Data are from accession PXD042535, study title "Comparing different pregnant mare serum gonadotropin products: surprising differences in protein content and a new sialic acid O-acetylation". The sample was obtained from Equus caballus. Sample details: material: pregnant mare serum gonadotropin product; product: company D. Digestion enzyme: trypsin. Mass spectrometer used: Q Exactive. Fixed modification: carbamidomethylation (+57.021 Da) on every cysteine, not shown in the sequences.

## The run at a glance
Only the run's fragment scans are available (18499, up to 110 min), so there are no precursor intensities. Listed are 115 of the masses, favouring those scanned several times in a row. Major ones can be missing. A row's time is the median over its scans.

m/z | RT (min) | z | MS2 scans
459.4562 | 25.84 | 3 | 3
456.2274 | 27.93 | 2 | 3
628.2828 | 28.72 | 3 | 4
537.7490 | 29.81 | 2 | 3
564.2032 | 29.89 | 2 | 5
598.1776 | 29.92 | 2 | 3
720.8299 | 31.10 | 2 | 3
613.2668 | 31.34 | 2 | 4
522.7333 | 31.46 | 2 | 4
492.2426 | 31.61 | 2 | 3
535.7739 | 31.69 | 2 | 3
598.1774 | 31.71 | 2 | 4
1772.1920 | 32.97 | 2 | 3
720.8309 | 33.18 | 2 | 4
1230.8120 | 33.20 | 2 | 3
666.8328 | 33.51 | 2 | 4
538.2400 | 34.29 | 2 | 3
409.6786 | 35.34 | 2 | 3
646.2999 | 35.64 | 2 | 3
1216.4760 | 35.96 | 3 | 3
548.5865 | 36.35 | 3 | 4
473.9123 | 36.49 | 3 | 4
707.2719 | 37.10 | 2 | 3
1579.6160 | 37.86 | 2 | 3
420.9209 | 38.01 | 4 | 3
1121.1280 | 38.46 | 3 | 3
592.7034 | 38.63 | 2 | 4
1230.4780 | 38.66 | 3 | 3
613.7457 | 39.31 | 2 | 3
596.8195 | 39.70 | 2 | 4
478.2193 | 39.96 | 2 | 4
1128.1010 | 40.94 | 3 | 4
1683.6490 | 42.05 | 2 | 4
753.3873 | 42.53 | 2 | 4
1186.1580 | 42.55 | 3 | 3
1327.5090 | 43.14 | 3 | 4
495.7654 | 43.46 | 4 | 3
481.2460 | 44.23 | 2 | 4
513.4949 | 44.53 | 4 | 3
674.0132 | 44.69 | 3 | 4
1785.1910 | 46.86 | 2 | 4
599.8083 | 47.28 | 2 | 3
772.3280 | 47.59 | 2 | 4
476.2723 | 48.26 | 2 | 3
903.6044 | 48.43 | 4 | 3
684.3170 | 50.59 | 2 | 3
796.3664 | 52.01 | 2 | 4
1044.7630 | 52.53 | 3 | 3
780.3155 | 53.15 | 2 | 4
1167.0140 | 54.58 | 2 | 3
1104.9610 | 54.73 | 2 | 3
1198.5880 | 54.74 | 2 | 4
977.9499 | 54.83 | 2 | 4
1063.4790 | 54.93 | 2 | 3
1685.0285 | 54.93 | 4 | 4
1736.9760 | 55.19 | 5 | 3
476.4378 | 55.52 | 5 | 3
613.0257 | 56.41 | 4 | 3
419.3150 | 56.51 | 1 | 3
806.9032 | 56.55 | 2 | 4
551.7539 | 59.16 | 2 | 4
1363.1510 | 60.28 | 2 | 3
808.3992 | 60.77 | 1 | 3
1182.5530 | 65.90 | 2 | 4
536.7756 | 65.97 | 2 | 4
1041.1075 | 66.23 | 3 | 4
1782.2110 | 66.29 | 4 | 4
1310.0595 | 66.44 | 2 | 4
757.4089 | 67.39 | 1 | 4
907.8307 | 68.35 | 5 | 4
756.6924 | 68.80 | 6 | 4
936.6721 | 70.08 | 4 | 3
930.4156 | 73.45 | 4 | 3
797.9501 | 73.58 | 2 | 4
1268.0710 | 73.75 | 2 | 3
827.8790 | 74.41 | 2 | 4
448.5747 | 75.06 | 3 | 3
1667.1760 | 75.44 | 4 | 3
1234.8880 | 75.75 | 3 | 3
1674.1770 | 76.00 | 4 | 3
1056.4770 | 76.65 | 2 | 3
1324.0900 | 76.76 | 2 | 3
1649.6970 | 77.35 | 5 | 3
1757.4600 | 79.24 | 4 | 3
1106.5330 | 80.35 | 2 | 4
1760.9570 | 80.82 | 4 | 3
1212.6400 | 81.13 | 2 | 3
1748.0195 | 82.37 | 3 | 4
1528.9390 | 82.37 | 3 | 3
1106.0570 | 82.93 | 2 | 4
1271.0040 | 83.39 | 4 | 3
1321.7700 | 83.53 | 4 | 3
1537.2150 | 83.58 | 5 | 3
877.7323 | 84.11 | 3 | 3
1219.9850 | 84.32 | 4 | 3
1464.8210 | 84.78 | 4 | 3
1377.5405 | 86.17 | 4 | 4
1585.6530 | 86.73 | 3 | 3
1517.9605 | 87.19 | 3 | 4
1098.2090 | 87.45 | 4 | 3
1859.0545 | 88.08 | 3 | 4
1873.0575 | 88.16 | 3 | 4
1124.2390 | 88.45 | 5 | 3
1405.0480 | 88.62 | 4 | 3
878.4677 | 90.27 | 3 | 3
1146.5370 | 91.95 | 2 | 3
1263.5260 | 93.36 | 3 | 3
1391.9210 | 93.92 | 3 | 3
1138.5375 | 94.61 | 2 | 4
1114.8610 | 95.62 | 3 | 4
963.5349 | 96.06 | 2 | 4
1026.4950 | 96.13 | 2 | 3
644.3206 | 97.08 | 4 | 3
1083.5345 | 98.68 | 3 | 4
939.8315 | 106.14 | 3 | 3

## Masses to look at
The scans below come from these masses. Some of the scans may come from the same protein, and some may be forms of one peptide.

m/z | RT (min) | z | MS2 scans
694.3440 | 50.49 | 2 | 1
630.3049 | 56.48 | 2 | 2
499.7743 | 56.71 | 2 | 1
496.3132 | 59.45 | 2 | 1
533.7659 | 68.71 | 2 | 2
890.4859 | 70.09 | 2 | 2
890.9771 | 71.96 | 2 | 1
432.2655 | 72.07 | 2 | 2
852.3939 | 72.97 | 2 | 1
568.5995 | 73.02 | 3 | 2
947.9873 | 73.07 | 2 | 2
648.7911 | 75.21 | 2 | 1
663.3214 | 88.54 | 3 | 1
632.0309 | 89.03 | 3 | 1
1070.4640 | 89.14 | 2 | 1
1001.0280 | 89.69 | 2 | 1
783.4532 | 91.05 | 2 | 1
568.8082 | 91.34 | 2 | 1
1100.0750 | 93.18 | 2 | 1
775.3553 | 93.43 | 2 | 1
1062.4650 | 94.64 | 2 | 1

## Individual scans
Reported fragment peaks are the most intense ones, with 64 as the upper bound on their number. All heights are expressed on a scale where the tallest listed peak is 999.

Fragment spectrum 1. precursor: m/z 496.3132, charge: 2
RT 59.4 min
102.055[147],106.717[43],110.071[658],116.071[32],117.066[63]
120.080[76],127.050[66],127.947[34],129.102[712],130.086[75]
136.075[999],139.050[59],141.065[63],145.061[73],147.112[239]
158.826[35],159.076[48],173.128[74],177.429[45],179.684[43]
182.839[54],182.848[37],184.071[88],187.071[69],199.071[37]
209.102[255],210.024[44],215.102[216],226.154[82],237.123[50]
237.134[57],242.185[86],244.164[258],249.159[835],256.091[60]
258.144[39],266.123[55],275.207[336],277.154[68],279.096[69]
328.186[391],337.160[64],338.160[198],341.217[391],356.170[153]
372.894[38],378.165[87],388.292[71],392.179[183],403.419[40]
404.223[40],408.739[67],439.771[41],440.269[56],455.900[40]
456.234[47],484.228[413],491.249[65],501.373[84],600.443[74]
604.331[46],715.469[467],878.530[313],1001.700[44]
Peptide call: LYDVLIKK
Conf.: secure
Peak labels: y1 = 147.112, y2 = 275.207, y3 = 388.292, y4 = 501.373, y5 = 600.443, y6 = 715.469, y7 = 878.530, y7^2 = 439.771, b2 = 277.154, b3 = 392.179, b4 = 491.249, b5 = 604.331, y1-H2O = 129.102, y1-NH3 = 130.086, a2 = 249.159, internal DVL = 328.186, internal YDV = 378.165, imm. Y = 136.075

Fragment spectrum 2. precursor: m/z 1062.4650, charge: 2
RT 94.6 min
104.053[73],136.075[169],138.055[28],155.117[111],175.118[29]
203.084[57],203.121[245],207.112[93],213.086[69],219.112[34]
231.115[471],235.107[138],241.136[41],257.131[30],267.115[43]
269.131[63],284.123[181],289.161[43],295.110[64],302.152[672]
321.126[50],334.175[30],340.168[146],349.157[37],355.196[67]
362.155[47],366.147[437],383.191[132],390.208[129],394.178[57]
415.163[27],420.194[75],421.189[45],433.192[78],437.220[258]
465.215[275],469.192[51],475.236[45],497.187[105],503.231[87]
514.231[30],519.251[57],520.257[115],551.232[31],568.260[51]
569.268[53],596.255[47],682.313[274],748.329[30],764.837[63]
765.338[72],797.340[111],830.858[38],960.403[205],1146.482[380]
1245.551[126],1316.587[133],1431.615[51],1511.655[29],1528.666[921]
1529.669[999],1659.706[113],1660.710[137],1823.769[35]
Peptide call: VMAYMPDAVWYDYETGGR
Conf.: secure
Peak labels: y1 = 175.118, y3 = 289.161, y4 = 390.208, y5 = 519.251, y6 = 682.313, y7 = 797.340, y8 = 960.403, y9 = 1146.482, y10 = 1245.551, y11 = 1316.587, y12 = 1431.615, y13 = 1528.666, y13^2 = 764.837, y14 = 1659.706, b2 = 231.115, b3 = 302.152, b4 = 465.215, b5 = 596.255, a2 = 203.121, a4 = 437.220, a5 = 568.260, internal MA = 203.084, internal AY-CO = 207.112, internal PD = 213.086, internal AY = 235.107, internal YM-CO = 267.115, internal PDA = 284.123, internal YM = 295.110, internal MAY = 366.147, internal PDAV = 383.191, internal MPDA = 415.163, internal MAYM = 497.187, internal AVWY = 520.257, internal PDAVW = 569.268, imm. M = 104.053, imm. Y = 136.075, y13^2 isotope = 765.338, y13 isotope = 1529.669, y14 isotope = 1660.710

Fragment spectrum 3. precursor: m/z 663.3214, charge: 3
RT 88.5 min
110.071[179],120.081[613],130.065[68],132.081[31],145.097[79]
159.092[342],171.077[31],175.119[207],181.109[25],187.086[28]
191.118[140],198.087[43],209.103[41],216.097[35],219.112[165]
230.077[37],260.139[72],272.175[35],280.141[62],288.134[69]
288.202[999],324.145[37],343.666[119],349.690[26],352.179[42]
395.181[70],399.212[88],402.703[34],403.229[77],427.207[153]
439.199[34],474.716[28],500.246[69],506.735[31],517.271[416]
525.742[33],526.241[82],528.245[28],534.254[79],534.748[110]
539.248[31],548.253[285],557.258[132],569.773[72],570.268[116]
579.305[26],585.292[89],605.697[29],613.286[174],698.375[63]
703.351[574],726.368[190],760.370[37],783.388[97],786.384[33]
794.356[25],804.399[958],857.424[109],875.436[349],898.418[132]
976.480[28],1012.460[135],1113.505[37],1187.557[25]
Peptide call: FAAHWLGDNTATWNDLR
Conf.: secure
Peak labels: y1 = 175.119, y2 = 288.202, y3 = 403.229, y4 = 517.271, y5 = 703.351, y5^2 = 352.179, y6 = 804.399, y6^2 = 402.703, y7 = 875.436, y8 = 976.480, b2 = 219.112, b4 = 427.207, b5 = 613.286, b6 = 726.368, b7 = 783.388, b8 = 898.418, b9 = 1012.460, b9^2 = 506.735, b10 = 1113.505, b10^2 = 557.258, y4-NH3 = 500.246, y5-NH3^2 = 343.666, y6-H2O = 786.384, y7-H2O = 857.424, b10-H2O^2 = 548.253, a2 = 191.118, a4 = 399.212, a5 = 585.292, a6 = 698.375, internal AH-CO = 181.109, internal NT-H2O = 198.087, internal AH = 209.103, internal NT = 216.097, internal DN = 230.077, internal TW-CO = 260.139, internal AAH = 280.141, internal TW = 288.134, internal HW = 324.145, internal AHW = 395.181, imm. H = 110.071, imm. F = 120.081, imm. W = 159.092

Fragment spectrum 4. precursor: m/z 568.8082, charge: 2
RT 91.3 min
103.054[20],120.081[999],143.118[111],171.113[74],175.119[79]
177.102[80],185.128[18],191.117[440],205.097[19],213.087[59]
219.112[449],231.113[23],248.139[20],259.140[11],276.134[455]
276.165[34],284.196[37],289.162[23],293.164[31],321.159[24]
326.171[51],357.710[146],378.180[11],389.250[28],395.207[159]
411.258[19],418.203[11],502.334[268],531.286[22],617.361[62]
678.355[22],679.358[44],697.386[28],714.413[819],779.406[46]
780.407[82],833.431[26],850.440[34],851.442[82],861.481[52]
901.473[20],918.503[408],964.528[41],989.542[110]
Peptide call: FAGFPDLITR
Conf.: secure
Peak labels: y1 = 175.119, y2 = 276.165, y3 = 389.250, y4 = 502.334, y5 = 617.361, y6 = 714.413, y6^2 = 357.710, y7 = 861.481, y8 = 918.503, y9 = 989.542, b2 = 219.112, b3 = 276.134, y2-NH3 = 259.140, y6-NH3 = 697.386, y8-NH3 = 901.473, a2 = 191.117, a3 = 248.139, internal GF-CO = 177.102, internal GF = 205.097, internal PD = 213.087, internal PDL = 326.171, imm. F = 120.081
Probably co-isolated: GILATFLENR, charge 2, m/z 567.32; its peaks: b2 = 171.113, b3 = 284.196, y2 = 289.162, y3 = 418.203, y4 = 531.286, y5 = 678.355, y6 = 779.406, y7 = 850.440

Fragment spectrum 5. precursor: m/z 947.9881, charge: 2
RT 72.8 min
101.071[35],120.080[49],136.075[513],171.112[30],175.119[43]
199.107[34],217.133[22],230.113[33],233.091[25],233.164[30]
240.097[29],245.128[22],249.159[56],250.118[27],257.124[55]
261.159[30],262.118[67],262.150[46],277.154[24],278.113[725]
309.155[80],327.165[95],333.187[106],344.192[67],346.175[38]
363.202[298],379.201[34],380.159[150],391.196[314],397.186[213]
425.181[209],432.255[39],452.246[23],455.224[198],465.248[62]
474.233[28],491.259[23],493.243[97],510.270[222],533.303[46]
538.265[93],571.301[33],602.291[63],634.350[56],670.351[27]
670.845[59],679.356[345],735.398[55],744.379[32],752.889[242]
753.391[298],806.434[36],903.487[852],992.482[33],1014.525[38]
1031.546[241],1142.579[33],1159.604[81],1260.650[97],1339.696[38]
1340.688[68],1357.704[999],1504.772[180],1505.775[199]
Peptide call: GGYIFPTQQPATTTVASR
Conf.: secure
Peak labels: y1 = 175.119, y2 = 262.150, y3 = 333.187, y4 = 432.255, y5 = 533.303, y6 = 634.350, y7 = 735.398, y8 = 806.434, y9 = 903.487, y9^2 = 452.246, y10 = 1031.546, y11 = 1159.604, y12 = 1260.650, y13 = 1357.704, y13^2 = 679.356, y14 = 1504.772, y14^2 = 752.889, b3 = 278.113, b4 = 391.196, b5 = 538.265, b9 = 992.482, y10-NH3 = 1014.525, y11-H2O^2 = 571.301, y13-H2O = 1339.696, y13-NH3 = 1340.688, y13-H2O^2 = 670.351, y13-NH3^2 = 670.845, y14-NH3^2 = 744.379, a3 = 250.118, a4 = 363.202, a5 = 510.270, internal VA = 171.112, internal PT = 199.107, internal FP-CO = 217.133, internal TQ = 230.113, internal IF-CO = 233.164, internal FP = 245.128, internal YI-CO = 249.159, internal QQ = 257.124, internal IF = 261.159, internal YI = 277.154, internal PTQ-H2O = 309.155, internal PTQ = 327.165, internal FPT = 346.175, internal PTQQ = 455.224, internal FPTQ = 474.233, imm. Q = 101.071, imm. F = 120.080, imm. Y = 136.075, y14^2 isotope = 753.391, y14 isotope = 1505.775

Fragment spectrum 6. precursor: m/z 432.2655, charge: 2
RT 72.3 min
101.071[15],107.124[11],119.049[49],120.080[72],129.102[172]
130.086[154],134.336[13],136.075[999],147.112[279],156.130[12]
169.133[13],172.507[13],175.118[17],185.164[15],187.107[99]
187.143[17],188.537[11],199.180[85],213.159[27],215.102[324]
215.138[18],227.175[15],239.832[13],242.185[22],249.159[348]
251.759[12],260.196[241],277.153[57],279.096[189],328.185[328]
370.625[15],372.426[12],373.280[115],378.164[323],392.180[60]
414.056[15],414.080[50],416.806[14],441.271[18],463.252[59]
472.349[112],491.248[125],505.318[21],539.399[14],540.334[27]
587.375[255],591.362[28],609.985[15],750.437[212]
Compared with scan 1, the neutral mass is about 128.10 Da lighter. Recurring here: scan 1's b2, b3, b4 and y1. Moved by the same mass: that scan's y3 to 260.196 (y2 here), y4 to 373.280 (y3 here), y5 to 472.349 (y4 here), y6 to 587.375 (y5 here), y7 to 750.437 (y6 here).
Peptide call: LYDVLIK
Conf.: secure
Peak labels: y1 = 147.112, y2 = 260.196, y3 = 373.280, y4 = 472.349, y5 = 587.375, y6 = 750.437, b2 = 277.153, b3 = 392.180, b4 = 491.248, y1-H2O = 129.102, y1-NH3 = 130.086, y2-H2O = 242.185, a2 = 249.159, a4 = 463.252, internal VL-CO = 185.164, internal DV-CO = 187.107, internal LI-CO = 199.180, internal VL = 213.159, internal DV = 215.102, internal LI = 227.175, internal YD = 279.096, internal DVL = 328.185, internal YDV = 378.164, internal DVLI = 441.271, imm. Y = 136.075

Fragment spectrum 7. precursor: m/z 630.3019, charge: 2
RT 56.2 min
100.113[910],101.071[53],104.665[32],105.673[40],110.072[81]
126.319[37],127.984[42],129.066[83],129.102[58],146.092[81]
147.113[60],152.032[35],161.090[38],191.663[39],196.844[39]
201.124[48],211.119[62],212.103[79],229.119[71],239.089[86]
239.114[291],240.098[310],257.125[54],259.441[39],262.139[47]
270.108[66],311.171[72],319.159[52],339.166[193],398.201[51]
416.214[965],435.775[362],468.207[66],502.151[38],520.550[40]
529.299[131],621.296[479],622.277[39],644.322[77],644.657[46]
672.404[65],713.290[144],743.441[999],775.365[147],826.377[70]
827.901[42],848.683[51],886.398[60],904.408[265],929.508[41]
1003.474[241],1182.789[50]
Peptide call: QQVEMDLPGDK
Conf.: secure
Peak labels: y1 = 147.113, y2 = 262.139, y3 = 319.159, y4 = 416.214, y5 = 529.299, y6 = 644.322, y7 = 775.365, y8 = 904.408, y9 = 1003.474, b2 = 257.125, y1-H2O = 129.102, y4-H2O = 398.201, y8-H2O = 886.398, b2-H2O = 239.114, b2-NH3 = 240.098, b3-NH3 = 339.166, b4-NH3 = 468.207, b6-H2O = 713.290, b7-H2O = 826.377, a1 = 101.071, p-H2O^2 = 621.296, internal VE-CO = 201.124, internal VE = 229.119, internal PGD = 270.108

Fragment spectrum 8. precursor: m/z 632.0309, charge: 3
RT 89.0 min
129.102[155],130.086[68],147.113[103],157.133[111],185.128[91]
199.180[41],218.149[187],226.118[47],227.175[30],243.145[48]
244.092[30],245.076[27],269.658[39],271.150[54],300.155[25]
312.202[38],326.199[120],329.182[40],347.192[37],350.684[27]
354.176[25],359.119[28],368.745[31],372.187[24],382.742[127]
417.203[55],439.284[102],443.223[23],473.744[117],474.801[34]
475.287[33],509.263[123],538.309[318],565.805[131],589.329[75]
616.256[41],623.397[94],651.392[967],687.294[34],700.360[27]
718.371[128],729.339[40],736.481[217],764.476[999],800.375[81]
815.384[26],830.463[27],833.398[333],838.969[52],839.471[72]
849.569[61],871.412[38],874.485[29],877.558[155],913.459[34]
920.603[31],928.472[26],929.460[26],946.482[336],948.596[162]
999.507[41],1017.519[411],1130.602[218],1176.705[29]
Peptide call: RNPLGLIIALDENKEAK
Conf.: secure
Peak labels: y1 = 147.113, y2 = 218.149, y3 = 347.192, y4 = 475.287, y5 = 589.329, y6 = 718.371, y7 = 833.398, y7^2 = 417.203, y8 = 946.482, y8^2 = 473.744, y9 = 1017.519, y9^2 = 509.263, y10 = 1130.602, y10^2 = 565.805, b2 = 271.150, b5 = 538.309, b5^2 = 269.658, b6 = 651.392, b6^2 = 326.199, b7 = 764.476, b7^2 = 382.742, b8 = 877.558, b8^2 = 439.284, b9 = 948.596, b9^2 = 474.801, b11 = 1176.705, b15^2 = 838.969, b16^2 = 874.485, y1-H2O = 129.102, y1-NH3 = 130.086, y3-H2O = 329.182, y6-H2O = 700.360, y6-H2O^2 = 350.684, y7-H2O = 815.384, y8-H2O = 928.472, y8-NH3 = 929.460, y9-H2O = 999.507, b15-NH3^2 = 830.463, a6 = 623.397, a7 = 736.481, a8 = 849.569, a9 = 920.603, internal IA-CO = 157.133, internal IA = 185.128, internal LI-CO = 199.180, internal LI = 227.175, internal NK = 243.145, internal EN = 244.092, internal DE = 245.076, internal ALD = 300.155, internal ENK-H2O = 354.176, internal DEN = 359.119, internal ENK = 372.187, internal NKEA = 443.223, b15^2 isotope = 839.471

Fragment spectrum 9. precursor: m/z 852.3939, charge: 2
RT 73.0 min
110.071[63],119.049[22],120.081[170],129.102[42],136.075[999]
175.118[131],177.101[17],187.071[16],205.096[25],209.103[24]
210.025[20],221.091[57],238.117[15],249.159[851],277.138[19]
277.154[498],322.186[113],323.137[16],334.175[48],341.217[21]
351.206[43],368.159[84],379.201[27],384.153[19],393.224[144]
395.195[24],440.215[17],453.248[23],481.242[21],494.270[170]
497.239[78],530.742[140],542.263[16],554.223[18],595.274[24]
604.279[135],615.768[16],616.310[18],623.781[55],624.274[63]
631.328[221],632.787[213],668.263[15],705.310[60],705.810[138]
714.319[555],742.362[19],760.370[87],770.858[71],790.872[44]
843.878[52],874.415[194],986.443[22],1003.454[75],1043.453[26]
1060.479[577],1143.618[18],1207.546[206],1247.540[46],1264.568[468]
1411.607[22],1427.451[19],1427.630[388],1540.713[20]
Peptide call: YLYGFGENEHTAFR
Conf.: secure
Peak labels: y1 = 175.118, y2 = 322.186, y3 = 393.224, y4 = 494.270, y5 = 631.328, y6 = 760.370, y7 = 874.415, y8 = 1003.454, y9 = 1060.479, y9^2 = 530.742, y10 = 1207.546, y10^2 = 604.279, y11 = 1264.568, y11^2 = 632.787, y12 = 1427.630, y12^2 = 714.319, y13 = 1540.713, y13^2 = 770.858, b2 = 277.154, b3 = 440.215, b4 = 497.239, y6-H2O = 742.362, y9-NH3 = 1043.453, y10-H2O^2 = 595.274, y11-NH3 = 1247.540, y11-H2O^2 = 623.781, y11-NH3^2 = 624.274, y12-H2O^2 = 705.310, y12-NH3^2 = 705.810, a2 = 249.159, p-NH3^2 = 843.878, internal GF-CO = 177.101, internal GE = 187.071, internal GF = 205.096, internal YG = 221.091, internal LYG = 334.175, internal YGF = 368.159, internal LYGF = 481.242, imm. H = 110.071, imm. F = 120.081, imm. Y = 136.075

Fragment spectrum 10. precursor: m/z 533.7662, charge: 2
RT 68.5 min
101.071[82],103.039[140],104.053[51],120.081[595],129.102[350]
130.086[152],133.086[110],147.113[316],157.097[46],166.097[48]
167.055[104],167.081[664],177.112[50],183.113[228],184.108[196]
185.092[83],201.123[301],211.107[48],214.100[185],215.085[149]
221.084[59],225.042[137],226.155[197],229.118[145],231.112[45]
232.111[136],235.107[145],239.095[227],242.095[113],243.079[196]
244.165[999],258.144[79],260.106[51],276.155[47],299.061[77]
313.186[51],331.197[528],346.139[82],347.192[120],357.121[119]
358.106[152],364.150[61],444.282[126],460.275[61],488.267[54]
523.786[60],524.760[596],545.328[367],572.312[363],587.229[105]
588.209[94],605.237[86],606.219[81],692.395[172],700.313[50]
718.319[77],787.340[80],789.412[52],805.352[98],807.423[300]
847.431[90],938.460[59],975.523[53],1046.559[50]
Peptide call: QMDFTLSPK
Conf.: secure
Peak labels: y1 = 147.113, y2 = 244.165, y3 = 331.197, y4 = 444.282, y5 = 545.328, y6 = 692.395, y7 = 807.423, y8 = 938.460, b2 = 260.106, y1-H2O = 129.102, y1-NH3 = 130.086, y2-H2O = 226.155, y3-H2O = 313.186, y7-H2O = 789.412, b2-H2O = 242.095, b2-NH3 = 243.079, b3-H2O = 357.121, b3-NH3 = 358.106, b5-H2O = 605.237, b5-NH3 = 606.219, b6-H2O = 718.319, b7-H2O = 805.352, a1 = 101.071, a2 = 232.111, p-H2O^2 = 524.760, internal SP-CO = 157.097, internal SP-H2O = 167.081, internal LS-H2O = 183.113, internal SP = 185.092, internal LS = 201.123, internal DFT-H2O = 346.139, internal DFT = 364.150, imm. M = 104.053, imm. F = 120.081
Probably co-isolated: EVIDPAKCNLLAEK, charge 3, m/z 533.95; its peaks: b2 = 229.118, y2 = 276.155, y3 = 347.192, y4 = 460.275, y7 = 847.431, y8 = 975.523, y9 = 1046.559

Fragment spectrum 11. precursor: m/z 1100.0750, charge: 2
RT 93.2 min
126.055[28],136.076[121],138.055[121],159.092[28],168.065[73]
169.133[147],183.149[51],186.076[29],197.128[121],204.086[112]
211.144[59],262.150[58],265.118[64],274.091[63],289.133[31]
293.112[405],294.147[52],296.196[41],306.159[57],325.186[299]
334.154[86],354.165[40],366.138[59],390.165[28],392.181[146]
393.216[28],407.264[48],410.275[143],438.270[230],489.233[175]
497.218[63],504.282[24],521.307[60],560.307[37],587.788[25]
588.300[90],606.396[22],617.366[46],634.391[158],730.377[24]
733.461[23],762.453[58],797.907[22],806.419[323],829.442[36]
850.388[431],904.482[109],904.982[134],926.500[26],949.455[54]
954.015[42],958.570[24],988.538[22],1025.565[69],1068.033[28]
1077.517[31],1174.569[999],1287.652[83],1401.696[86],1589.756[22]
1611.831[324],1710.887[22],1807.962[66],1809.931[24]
Peptide call: YEVPVPLNIPQVPSSTSESR
Conf.: probable
Peak labels: y2 = 262.150, y8 = 850.388, y9 = 949.455, y10 = 1077.517, y11 = 1174.569, y11^2 = 587.788, y12 = 1287.652, y13 = 1401.696, y15 = 1611.831, y15^2 = 806.419, y16 = 1710.887, y17 = 1807.962, y17^2 = 904.482, y18^2 = 954.015, b2 = 293.112, b3 = 392.181, b4 = 489.233, b5 = 588.300, b9 = 1025.565, y15-NH3^2 = 797.907, a2 = 265.118, a5 = 560.307, internal VP-CO = 169.133, internal PL-CO = 183.149, internal VP = 197.128, internal PL = 211.144, internal VPV = 296.196, internal PLN = 325.186, internal PVPL = 407.264, internal PLNI = 438.270, internal PVPLN = 521.307, internal PVPLNI = 634.391, imm. Y = 136.076, y17^2 isotope = 904.982

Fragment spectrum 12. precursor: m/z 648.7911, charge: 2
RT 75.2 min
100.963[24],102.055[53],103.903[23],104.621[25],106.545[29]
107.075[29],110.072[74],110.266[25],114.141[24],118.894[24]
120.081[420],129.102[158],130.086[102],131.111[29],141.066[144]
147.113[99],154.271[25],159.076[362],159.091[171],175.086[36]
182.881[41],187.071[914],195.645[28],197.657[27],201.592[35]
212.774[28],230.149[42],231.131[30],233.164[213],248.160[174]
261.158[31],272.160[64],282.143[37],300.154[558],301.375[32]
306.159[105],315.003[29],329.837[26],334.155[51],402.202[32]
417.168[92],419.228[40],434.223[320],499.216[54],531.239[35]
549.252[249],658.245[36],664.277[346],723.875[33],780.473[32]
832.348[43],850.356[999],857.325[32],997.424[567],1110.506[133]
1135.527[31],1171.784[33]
Peptide call: GELFWDDGETK
Conf.: secure
Peak labels: y1 = 147.113, y2 = 248.160, y4 = 434.223, y5 = 549.252, y6 = 664.277, y7 = 850.356, y8 = 997.424, y8^2 = 499.216, y9 = 1110.506, b2 = 187.071, b3 = 300.154, y1-H2O = 129.102, y1-NH3 = 130.086, y2-H2O = 230.149, y2-NH3 = 231.131, y5-H2O = 531.239, y7-H2O = 832.348, y7-NH3^2 = 417.168, b3-H2O = 282.143, a2 = 159.076, a3 = 272.160, internal LF-CO = 233.164, internal LF = 261.158, internal FW-CO = 306.159, internal FW = 334.155, imm. E = 102.055, imm. F = 120.081, imm. W = 159.091

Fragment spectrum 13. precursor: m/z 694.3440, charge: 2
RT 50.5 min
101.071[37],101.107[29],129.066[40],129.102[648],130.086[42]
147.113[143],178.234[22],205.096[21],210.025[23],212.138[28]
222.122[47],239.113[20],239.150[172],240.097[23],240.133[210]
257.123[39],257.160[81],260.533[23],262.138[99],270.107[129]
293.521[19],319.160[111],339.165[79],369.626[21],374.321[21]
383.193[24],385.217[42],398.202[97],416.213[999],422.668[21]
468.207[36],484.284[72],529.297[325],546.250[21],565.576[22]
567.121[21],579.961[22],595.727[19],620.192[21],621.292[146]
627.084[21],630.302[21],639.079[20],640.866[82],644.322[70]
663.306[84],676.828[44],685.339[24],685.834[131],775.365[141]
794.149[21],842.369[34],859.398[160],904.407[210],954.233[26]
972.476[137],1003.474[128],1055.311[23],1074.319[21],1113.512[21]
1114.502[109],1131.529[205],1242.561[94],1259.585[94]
Relative to scan 7, this peptide measures about 128.08 Da heavier. Recurring here: scan 7's y2, y3, y4, y5, y6, y7, y8 and y9. Shifted by that mass: that scan's b2 to 385.217 (b3 here).
Peptide call: KQQVEMDLPGDK
Conf.: probable
Peak labels: y1 = 147.113, y2 = 262.138, y3 = 319.160, y4 = 416.213, y5 = 529.297, y6 = 644.322, y7 = 775.365, y8 = 904.407, y9 = 1003.474, y10 = 1131.529, y11 = 1259.585, y11^2 = 630.302, b2 = 257.160, b3 = 385.217, b4 = 484.284, b7 = 859.398, b8 = 972.476, b11^2 = 621.292, y1-H2O = 129.102, y1-NH3 = 130.086, y4-H2O = 398.202, y10-H2O = 1113.512, y10-NH3 = 1114.502, y11-NH3 = 1242.561, b2-H2O = 239.150, b2-NH3 = 240.133, b7-NH3 = 842.369, a1 = 101.107, p-H2O^2 = 685.339, p-NH3^2 = 685.834, internal QQ = 257.123, internal PGD = 270.107, internal DLPG = 383.193, imm. Q = 101.071

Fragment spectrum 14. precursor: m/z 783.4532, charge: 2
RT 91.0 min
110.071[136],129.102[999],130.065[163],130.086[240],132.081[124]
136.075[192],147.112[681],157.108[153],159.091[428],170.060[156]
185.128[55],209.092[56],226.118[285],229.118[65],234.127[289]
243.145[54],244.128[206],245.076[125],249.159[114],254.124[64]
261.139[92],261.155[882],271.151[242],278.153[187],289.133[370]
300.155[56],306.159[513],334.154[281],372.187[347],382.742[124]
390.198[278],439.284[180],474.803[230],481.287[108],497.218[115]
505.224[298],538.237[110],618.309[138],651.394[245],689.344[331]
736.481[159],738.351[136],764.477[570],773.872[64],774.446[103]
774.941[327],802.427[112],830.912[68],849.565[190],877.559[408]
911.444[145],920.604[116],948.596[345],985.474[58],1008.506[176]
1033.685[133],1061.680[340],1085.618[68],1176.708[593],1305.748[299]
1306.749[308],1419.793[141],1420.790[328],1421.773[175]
Against scan 8, the neutral mass is about 328.18 Da lighter. The peaks in common include scan 8's b7, b7^2, b8, b8^2, b9, b9^2, b11 and y1. Shifted by that mass: that scan's y5 to 261.155 (y2 here), y6 to 390.198 (y3 here), y7 to 505.224 (y4 here), y8 to 618.309 (y5 here), y9 to 689.344 (y6 here).
Peptide call: RNPLGLIIALDENK
Conf.: secure
Peak labels: y1 = 147.112, y2 = 261.155, y3 = 390.198, y4 = 505.224, y5 = 618.309, y6 = 689.344, y7 = 802.427, y10 = 1085.618, b2 = 271.151, b4 = 481.287, b6 = 651.394, b7 = 764.477, b7^2 = 382.742, b8 = 877.559, b8^2 = 439.284, b9 = 948.596, b9^2 = 474.803, b10 = 1061.680, b11 = 1176.708, b12 = 1305.748, b13 = 1419.793, y1-H2O = 129.102, y1-NH3 = 130.086, y2-H2O = 243.145, y2-NH3 = 244.128, y3-H2O = 372.187, b2-NH3 = 254.124, a7 = 736.481, a8 = 849.565, a9 = 920.604, a10 = 1033.685, p-H2O^2 = 774.446, p-NH3^2 = 774.941, internal IA = 185.128, internal LD = 229.118, internal DE = 245.076, internal ALD = 300.155, b12 isotope = 1306.749

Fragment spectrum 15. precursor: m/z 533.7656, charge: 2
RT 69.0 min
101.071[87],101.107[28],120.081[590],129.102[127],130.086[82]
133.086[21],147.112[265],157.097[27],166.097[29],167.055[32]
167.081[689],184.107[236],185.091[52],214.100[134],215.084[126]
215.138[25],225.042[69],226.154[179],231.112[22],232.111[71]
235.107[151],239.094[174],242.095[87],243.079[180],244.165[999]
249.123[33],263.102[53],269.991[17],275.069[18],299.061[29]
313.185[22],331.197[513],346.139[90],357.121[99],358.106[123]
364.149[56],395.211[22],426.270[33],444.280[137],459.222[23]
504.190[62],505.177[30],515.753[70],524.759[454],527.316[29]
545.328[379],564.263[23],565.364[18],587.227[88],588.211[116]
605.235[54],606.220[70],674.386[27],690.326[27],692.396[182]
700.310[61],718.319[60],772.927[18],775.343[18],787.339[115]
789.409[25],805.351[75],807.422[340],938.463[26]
Same precursor as scan 10. The peaks in common include that scan's y1, y2, y3, y4, y5, y6, y7 and y8.
Peptide call: QMDFTLSPK
Conf.: secure
Peak labels: y1 = 147.112, y2 = 244.165, y3 = 331.197, y4 = 444.280, y5 = 545.328, y6 = 692.396, y7 = 807.422, y8 = 938.463, y1-H2O = 129.102, y1-NH3 = 130.086, y2-H2O = 226.154, y3-H2O = 313.185, y4-H2O = 426.270, y5-H2O = 527.316, y6-H2O = 674.386, y7-H2O = 789.409, y7-H2O^2 = 395.211, b2-H2O = 242.095, b2-NH3 = 243.079, b3-H2O = 357.121, b3-NH3 = 358.106, b4-H2O = 504.190, b4-NH3 = 505.177, b5-H2O = 605.235, b5-NH3 = 606.220, b6-H2O = 718.319, b7-H2O = 805.351, a1 = 101.071, a2 = 232.111, p-H2O^2 = 524.759, internal SP-CO = 157.097, internal SP-H2O = 167.081, internal SP = 185.091, internal TL = 215.138, internal FT-H2O = 231.112, internal DF-CO = 235.107, internal FT = 249.123, internal DF = 263.102, internal DFT-H2O = 346.139, internal DFT = 364.149, imm. K = 101.107, imm. F = 120.081

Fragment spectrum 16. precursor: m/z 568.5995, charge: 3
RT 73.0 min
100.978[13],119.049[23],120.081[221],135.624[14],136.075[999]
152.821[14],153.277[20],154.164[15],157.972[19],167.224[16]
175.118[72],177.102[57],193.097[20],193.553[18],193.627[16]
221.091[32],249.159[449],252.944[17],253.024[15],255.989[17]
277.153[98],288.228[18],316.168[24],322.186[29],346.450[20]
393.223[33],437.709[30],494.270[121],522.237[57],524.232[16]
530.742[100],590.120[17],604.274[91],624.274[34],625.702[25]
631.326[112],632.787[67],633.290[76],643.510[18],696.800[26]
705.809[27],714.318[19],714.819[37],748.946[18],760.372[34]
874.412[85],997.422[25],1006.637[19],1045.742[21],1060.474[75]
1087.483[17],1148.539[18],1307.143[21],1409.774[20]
The same neutral mass as scan 9, at another charge and at about the same time. Shared peaks include that scan's y5, y6, y7, y9, y9^2, y10^2, y11^2 and y12^2.
Peptide call: YLYGFGENEHTAFR
Conf.: secure
Peak labels: y1 = 175.118, y2 = 322.186, y3 = 393.223, y4 = 494.270, y5 = 631.326, y5^2 = 316.168, y6 = 760.372, y7 = 874.412, y7^2 = 437.709, y9 = 1060.474, y9^2 = 530.742, y10^2 = 604.274, y11^2 = 632.787, y12^2 = 714.318, b2 = 277.153, y11-NH3^2 = 624.274, y12-NH3^2 = 705.809, a2 = 249.159, internal YG-CO = 193.097, internal YG = 221.091, imm. F = 120.081, imm. Y = 136.075, y11^2 isotope = 633.290

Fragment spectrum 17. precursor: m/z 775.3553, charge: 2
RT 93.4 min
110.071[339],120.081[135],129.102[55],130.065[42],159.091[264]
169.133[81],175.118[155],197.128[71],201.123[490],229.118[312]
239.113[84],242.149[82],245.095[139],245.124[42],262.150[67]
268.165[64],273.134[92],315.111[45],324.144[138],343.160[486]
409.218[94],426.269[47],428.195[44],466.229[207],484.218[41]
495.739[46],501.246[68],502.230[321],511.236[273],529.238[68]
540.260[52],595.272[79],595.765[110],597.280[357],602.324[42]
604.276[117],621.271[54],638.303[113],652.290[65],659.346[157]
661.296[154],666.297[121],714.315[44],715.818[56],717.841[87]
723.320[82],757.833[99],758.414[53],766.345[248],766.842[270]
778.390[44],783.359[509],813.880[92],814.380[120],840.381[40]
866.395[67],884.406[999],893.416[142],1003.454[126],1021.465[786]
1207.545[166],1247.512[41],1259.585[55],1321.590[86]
Peptide call: DLNWHTWGMFSR
Conf.: secure
Peak labels: y1 = 175.118, y2 = 262.150, y3 = 409.218, y4 = 540.260, y5 = 597.280, y6 = 783.359, y7 = 884.406, y8 = 1021.465, y8^2 = 511.236, y9 = 1207.545, y9^2 = 604.276, y10 = 1321.590, y10^2 = 661.296, y11^2 = 717.841, b2 = 229.118, b3 = 343.160, b4 = 529.238, b5 = 666.297, y2-NH3 = 245.124, y7-H2O = 866.395, y8-H2O = 1003.454, y8-H2O^2 = 502.230, y9-H2O^2 = 595.272, y9-NH3^2 = 595.765, y10-H2O^2 = 652.290, a2 = 201.123, a4 = 501.246, a5 = 638.303, p-H2O^2 = 766.345, p-NH3^2 = 766.842, internal HT = 239.113, internal WH = 324.144, imm. H = 110.071, imm. F = 120.081, imm. W = 159.091
Probably co-isolated: AAVLALWDKVNEEEVGGEALGR, charge 3, m/z 776.07; its peaks: b3 = 242.149, b5 = 426.269, y6 = 602.324, y7 = 659.346, y8 = 758.414, y12 = 1259.585

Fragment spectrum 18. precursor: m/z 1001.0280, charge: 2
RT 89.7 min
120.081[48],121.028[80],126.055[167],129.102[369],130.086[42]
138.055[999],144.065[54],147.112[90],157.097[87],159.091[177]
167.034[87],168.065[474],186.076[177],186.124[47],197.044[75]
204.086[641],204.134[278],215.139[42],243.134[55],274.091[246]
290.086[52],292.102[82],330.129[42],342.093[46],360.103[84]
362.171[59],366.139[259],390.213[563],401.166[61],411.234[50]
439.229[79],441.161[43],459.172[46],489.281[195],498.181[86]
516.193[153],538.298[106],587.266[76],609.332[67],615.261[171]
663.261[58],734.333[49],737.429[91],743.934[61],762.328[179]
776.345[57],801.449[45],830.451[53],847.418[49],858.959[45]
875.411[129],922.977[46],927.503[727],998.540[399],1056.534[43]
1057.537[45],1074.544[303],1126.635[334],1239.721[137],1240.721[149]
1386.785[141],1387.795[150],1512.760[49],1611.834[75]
Peptide call: GVEDDVFIKAPGGGGIVWGK
Conf.: secure
Peak labels: y1 = 147.112, y2 = 204.134, y3 = 390.213, y4 = 489.281, y9 = 830.451, y10 = 927.503, y11 = 998.540, y12 = 1126.635, y13 = 1239.721, y14 = 1386.785, y18^2 = 922.977, b2 = 157.097, b4 = 401.166, b5 = 516.193, b6 = 615.261, b7 = 762.328, b8 = 875.411, b10 = 1074.544, b16 = 1512.760, b17 = 1611.834, y1-NH3 = 130.086, y2-H2O = 186.124, b5-H2O = 498.181, b10-H2O = 1056.534, a2 = 129.102, a6 = 587.266, a7 = 734.333, a8 = 847.418, internal DDV = 330.129, internal EDD-H2O = 342.093, internal EDD = 360.103, internal DVF = 362.171, internal PGGGGI = 439.229, internal VEDD = 459.172, imm. F = 120.081, imm. W = 159.091, b10-H2O isotope = 1057.537, y13 isotope = 1240.721, y14 isotope = 1387.795

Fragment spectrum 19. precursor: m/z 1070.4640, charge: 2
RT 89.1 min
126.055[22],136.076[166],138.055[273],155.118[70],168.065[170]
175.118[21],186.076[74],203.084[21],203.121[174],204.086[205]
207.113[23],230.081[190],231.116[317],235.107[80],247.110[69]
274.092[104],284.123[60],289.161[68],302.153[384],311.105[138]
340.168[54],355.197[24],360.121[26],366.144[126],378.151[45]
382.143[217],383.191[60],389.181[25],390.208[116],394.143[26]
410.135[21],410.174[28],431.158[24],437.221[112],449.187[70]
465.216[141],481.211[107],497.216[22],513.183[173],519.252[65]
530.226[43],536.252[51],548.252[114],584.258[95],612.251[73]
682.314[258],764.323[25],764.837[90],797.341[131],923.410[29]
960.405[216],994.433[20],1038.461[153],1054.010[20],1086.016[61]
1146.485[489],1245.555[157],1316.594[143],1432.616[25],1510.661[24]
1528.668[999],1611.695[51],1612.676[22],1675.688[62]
Relative to scan 2, this peptide measures about 16.00 Da heavier. Recurring here: that scan's y6, y7, y8, y9, y10, y11, y13 and y13^2. Shifted by that mass: that scan's b5 to 612.251, y14 to 1675.688.
Peptide call: VMAYM(ox)PDAVWYDYETGGR
Conf.: secure
Peak labels: y1 = 175.118, y3 = 289.161, y4 = 390.208, y5 = 519.252, y6 = 682.314, y7 = 797.341, y8 = 960.405, y9 = 1146.485, y10 = 1245.555, y11 = 1316.594, y13 = 1528.668, y13^2 = 764.837, y14 = 1675.688, b2 = 231.116, b3 = 302.153, b4 = 465.216, b5 = 612.251, b9 = 994.433, y13-H2O = 1510.661, y14-CH4SO = 1611.695, b5-CH4SO = 548.252, a2 = 203.121, a4 = 437.221, a5 = 584.258, p-CH4SO^2 = 1038.461, internal MA = 203.084, internal AY-CO = 207.113, internal AY = 235.107, internal PDA = 284.123, internal YM(ox) = 311.105, internal M(ox)PD = 360.121, internal AYM(ox) = 382.143, internal PDAV = 383.191, internal M(ox)PDA = 431.158, internal MAYM(ox) = 513.183, imm. Y = 136.076

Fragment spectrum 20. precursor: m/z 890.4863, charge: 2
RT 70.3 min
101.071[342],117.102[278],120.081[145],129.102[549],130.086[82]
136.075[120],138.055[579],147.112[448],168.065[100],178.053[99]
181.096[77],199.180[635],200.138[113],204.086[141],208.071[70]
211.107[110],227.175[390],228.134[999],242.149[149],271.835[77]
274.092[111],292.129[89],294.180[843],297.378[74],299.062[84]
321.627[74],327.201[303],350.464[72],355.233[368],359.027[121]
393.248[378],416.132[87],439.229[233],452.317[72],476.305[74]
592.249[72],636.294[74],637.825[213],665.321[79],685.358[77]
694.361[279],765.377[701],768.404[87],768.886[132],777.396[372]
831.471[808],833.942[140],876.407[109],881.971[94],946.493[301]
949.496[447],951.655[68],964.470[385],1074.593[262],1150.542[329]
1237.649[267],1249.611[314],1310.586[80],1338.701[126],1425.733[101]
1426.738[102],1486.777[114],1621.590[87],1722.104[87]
Peptide call: ILQSTYKDPNNLVFK
Conf.: secure
Peak labels: y1 = 147.112, y2 = 294.180, y3 = 393.248, y7 = 831.471, y8 = 946.493, y9 = 1074.593, y10 = 1237.649, y11 = 1338.701, y12 = 1425.733, y13^2 = 777.396, y14^2 = 833.942, b2 = 227.175, b3 = 355.233, b8 = 949.496, b11^2 = 637.825, b12^2 = 694.361, b13 = 1486.777, y1-H2O = 129.102, y1-NH3 = 130.086, y13-NH3^2 = 768.886, b12-H2O^2 = 685.358, a2 = 199.180, p-NH3^2 = 881.971, internal NL-CO = 200.138, internal NL = 228.134, internal LQ = 242.149, internal NLV = 327.201, internal PNNL = 439.229, imm. Q = 101.071, imm. F = 120.081, imm. Y = 136.075, y12 isotope = 1426.738

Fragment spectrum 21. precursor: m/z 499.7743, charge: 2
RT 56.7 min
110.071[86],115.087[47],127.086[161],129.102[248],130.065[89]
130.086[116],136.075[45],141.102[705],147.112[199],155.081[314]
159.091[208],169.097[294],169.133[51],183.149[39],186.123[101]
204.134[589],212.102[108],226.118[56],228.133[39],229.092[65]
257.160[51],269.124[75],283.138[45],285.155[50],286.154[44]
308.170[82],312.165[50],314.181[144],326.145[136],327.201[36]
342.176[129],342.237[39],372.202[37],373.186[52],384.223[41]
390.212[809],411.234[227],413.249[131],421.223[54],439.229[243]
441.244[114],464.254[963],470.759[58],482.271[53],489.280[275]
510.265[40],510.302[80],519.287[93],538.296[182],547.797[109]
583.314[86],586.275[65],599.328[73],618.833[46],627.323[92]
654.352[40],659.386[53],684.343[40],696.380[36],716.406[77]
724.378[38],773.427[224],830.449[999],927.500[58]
Compared with scan 18, this peptide measures about 1002.51 Da lighter. Recurring here: that scan's y1, y2, y3, y4, y9 and y10. Shifted by that mass: that scan's b16 to 510.265 (b7 here).
Peptide call: APGGGGIVWGK
Conf.: secure
Peak labels: y1 = 147.112, y2 = 204.134, y3 = 390.212, y4 = 489.280, y6 = 659.386, y7 = 716.406, y8 = 773.427, y9 = 830.449, y10 = 927.500, y10^2 = 464.254, b2 = 169.097, b3 = 226.118, b4 = 283.138, b7 = 510.265, y1-H2O = 129.102, y1-NH3 = 130.086, y2-H2O = 186.123, y3-H2O = 372.202, y3-NH3 = 373.186, a2 = 141.102, a7 = 482.271, internal PG-CO = 127.086, internal PG = 155.081, internal PGG = 212.102, internal GGI = 228.133, internal GGGG = 229.092, internal PGGG = 269.124, internal GGGI = 285.155, internal VW = 286.154, internal PGGGG = 326.145, internal GGIV = 327.201, internal PGGGGI = 439.229, imm. W = 159.091

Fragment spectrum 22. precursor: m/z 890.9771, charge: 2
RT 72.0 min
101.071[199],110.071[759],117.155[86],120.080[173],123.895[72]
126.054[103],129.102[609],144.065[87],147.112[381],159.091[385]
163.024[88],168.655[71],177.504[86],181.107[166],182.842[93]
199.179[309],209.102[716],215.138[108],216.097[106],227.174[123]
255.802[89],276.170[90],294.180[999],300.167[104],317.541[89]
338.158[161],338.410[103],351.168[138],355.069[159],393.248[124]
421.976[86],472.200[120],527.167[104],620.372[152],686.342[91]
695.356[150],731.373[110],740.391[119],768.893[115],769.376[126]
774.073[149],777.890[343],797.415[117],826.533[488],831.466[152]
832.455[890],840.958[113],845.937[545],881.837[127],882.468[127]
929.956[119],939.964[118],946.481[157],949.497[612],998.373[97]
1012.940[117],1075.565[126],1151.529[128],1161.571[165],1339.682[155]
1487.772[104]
Relative to scan 20, the neutral mass is about 0.98 Da heavier. Recurring here: that scan's b2, b8, y1, y2 and y3. Moved by the same mass, divided by the ion's charge: scan 20's b13 to 1487.772, y7 to 832.455, y9 to 1075.565, y11 to 1339.682, y13^2 to 777.890.
Peptide call: ILQSTYKDPN(deam)NLVFK
Conf.: secure
Peak labels: y1 = 147.112, y2 = 294.180, y3 = 393.248, y5 = 620.372, y7 = 832.455, y9 = 1075.565, y11 = 1339.682, y13^2 = 777.890, b2 = 227.174, b8 = 949.497, b10 = 1161.571, b13 = 1487.772, y1-H2O = 129.102, y2-H2O = 276.170, y13-H2O^2 = 768.893, y13-NH3^2 = 769.376, b12-NH3^2 = 686.342, a2 = 199.179, p-NH3^2 = 882.468, imm. Q = 101.071, imm. F = 120.080

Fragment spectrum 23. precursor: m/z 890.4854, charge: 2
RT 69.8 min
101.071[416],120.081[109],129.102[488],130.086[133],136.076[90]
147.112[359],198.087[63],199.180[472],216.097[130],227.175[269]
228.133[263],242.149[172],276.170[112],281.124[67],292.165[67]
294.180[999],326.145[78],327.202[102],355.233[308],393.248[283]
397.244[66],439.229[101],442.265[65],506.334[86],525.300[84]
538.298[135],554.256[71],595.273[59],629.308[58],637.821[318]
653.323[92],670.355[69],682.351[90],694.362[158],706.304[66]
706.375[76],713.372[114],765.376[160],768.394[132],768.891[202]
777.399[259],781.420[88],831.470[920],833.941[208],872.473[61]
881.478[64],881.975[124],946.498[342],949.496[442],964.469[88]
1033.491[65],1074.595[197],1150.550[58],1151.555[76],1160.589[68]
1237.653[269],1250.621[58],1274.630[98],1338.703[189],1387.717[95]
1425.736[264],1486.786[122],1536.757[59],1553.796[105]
The same precursor as scan 20. Recurring here: that scan's y7, y8, y9, y10, y11, y12, y13^2 and y14^2.
Peptide call: ILQSTYKDPNNLVFK
Conf.: secure
Peak labels: y1 = 147.112, y2 = 294.180, y3 = 393.248, y4 = 506.334, y7 = 831.470, y8 = 946.498, y9 = 1074.595, y10 = 1237.653, y11 = 1338.703, y12 = 1425.736, y12^2 = 713.372, y13 = 1553.796, y13^2 = 777.399, y14^2 = 833.941, b2 = 227.175, b3 = 355.233, b4 = 442.265, b6 = 706.375, b8 = 949.496, b10 = 1160.589, b11 = 1274.630, b11^2 = 637.821, b12 = 1387.717, b12^2 = 694.362, b13 = 1486.786, y1-H2O = 129.102, y1-NH3 = 130.086, y2-H2O = 276.170, y13-NH3 = 1536.757, y13-H2O^2 = 768.394, y13-NH3^2 = 768.891, b5-H2O = 525.300, b11-NH3^2 = 629.308, a2 = 199.180, p-H2O^2 = 881.478, p-NH3^2 = 881.975, internal QS-H2O = 198.087, internal QS = 216.097, internal NL = 228.133, internal LQ = 242.149, internal YK = 292.165, internal PNN = 326.145, internal NLV = 327.202, internal PNNL = 439.229, internal PNNLV = 538.298, imm. Q = 101.071, imm. F = 120.081, imm. Y = 136.076

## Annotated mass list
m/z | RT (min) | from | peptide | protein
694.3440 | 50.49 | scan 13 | KQQVEMDLPGDK | MGAM
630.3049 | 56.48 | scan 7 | QQVEMDLPGDK | MGAM
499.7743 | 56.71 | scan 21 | APGGGGIVWGK | MGAM
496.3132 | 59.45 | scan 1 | LYDVLIKK | MGAM
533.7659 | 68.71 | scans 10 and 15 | QMDFTLSPK | MGAM
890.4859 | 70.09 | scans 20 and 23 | ILQSTYKDPNNLVFK | MGAM
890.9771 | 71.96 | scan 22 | ILQSTYKDPN(deam)NLVFK | MGAM
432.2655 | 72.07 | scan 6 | LYDVLIK | MGAM
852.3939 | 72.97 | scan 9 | YLYGFGENEHTAFR | MGAM
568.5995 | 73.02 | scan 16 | YLYGFGENEHTAFR | MGAM
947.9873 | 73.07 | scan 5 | GGYIFPTQQPATTTVASR | MGAM
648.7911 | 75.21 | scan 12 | GELFWDDGETK | MGAM
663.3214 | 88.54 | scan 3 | FAAHWLGDNTATWNDLR | MGAM
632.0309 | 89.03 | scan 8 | RNPLGLIIALDENKEAK | MGAM
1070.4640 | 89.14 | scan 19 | VMAYM(ox)PDAVWYDYETGGR | MGAM
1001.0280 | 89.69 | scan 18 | GVEDDVFIKAPGGGGIVWGK | MGAM
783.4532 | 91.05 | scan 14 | RNPLGLIIALDENK | MGAM
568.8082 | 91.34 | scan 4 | FAGFPDLITR | MGAM
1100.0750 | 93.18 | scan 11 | YEVPVPLNIPQVPSSTSESR | MGAM
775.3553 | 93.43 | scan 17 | DLNWHTWGMFSR | MGAM
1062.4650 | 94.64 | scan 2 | VMAYMPDAVWYDYETGGR | MGAM

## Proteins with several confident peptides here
- Scans 1, 2, 3, 4, 5, 6, 7, 8, 9, 10, 11, 12, 13, 14, 15, 16, 17, 18, 19, 20, 21, 22 and 23: 18 peptides of Maltase-glucoamylase (MGAM, A0A3Q2LDB5). These scans cover residues 649-665, 805-822, 827-838, 845-890, 914-928, 1090-1117, 1158-1171, 1173-1184, 1314-1332 and 1362-1381 of its 1885 residues.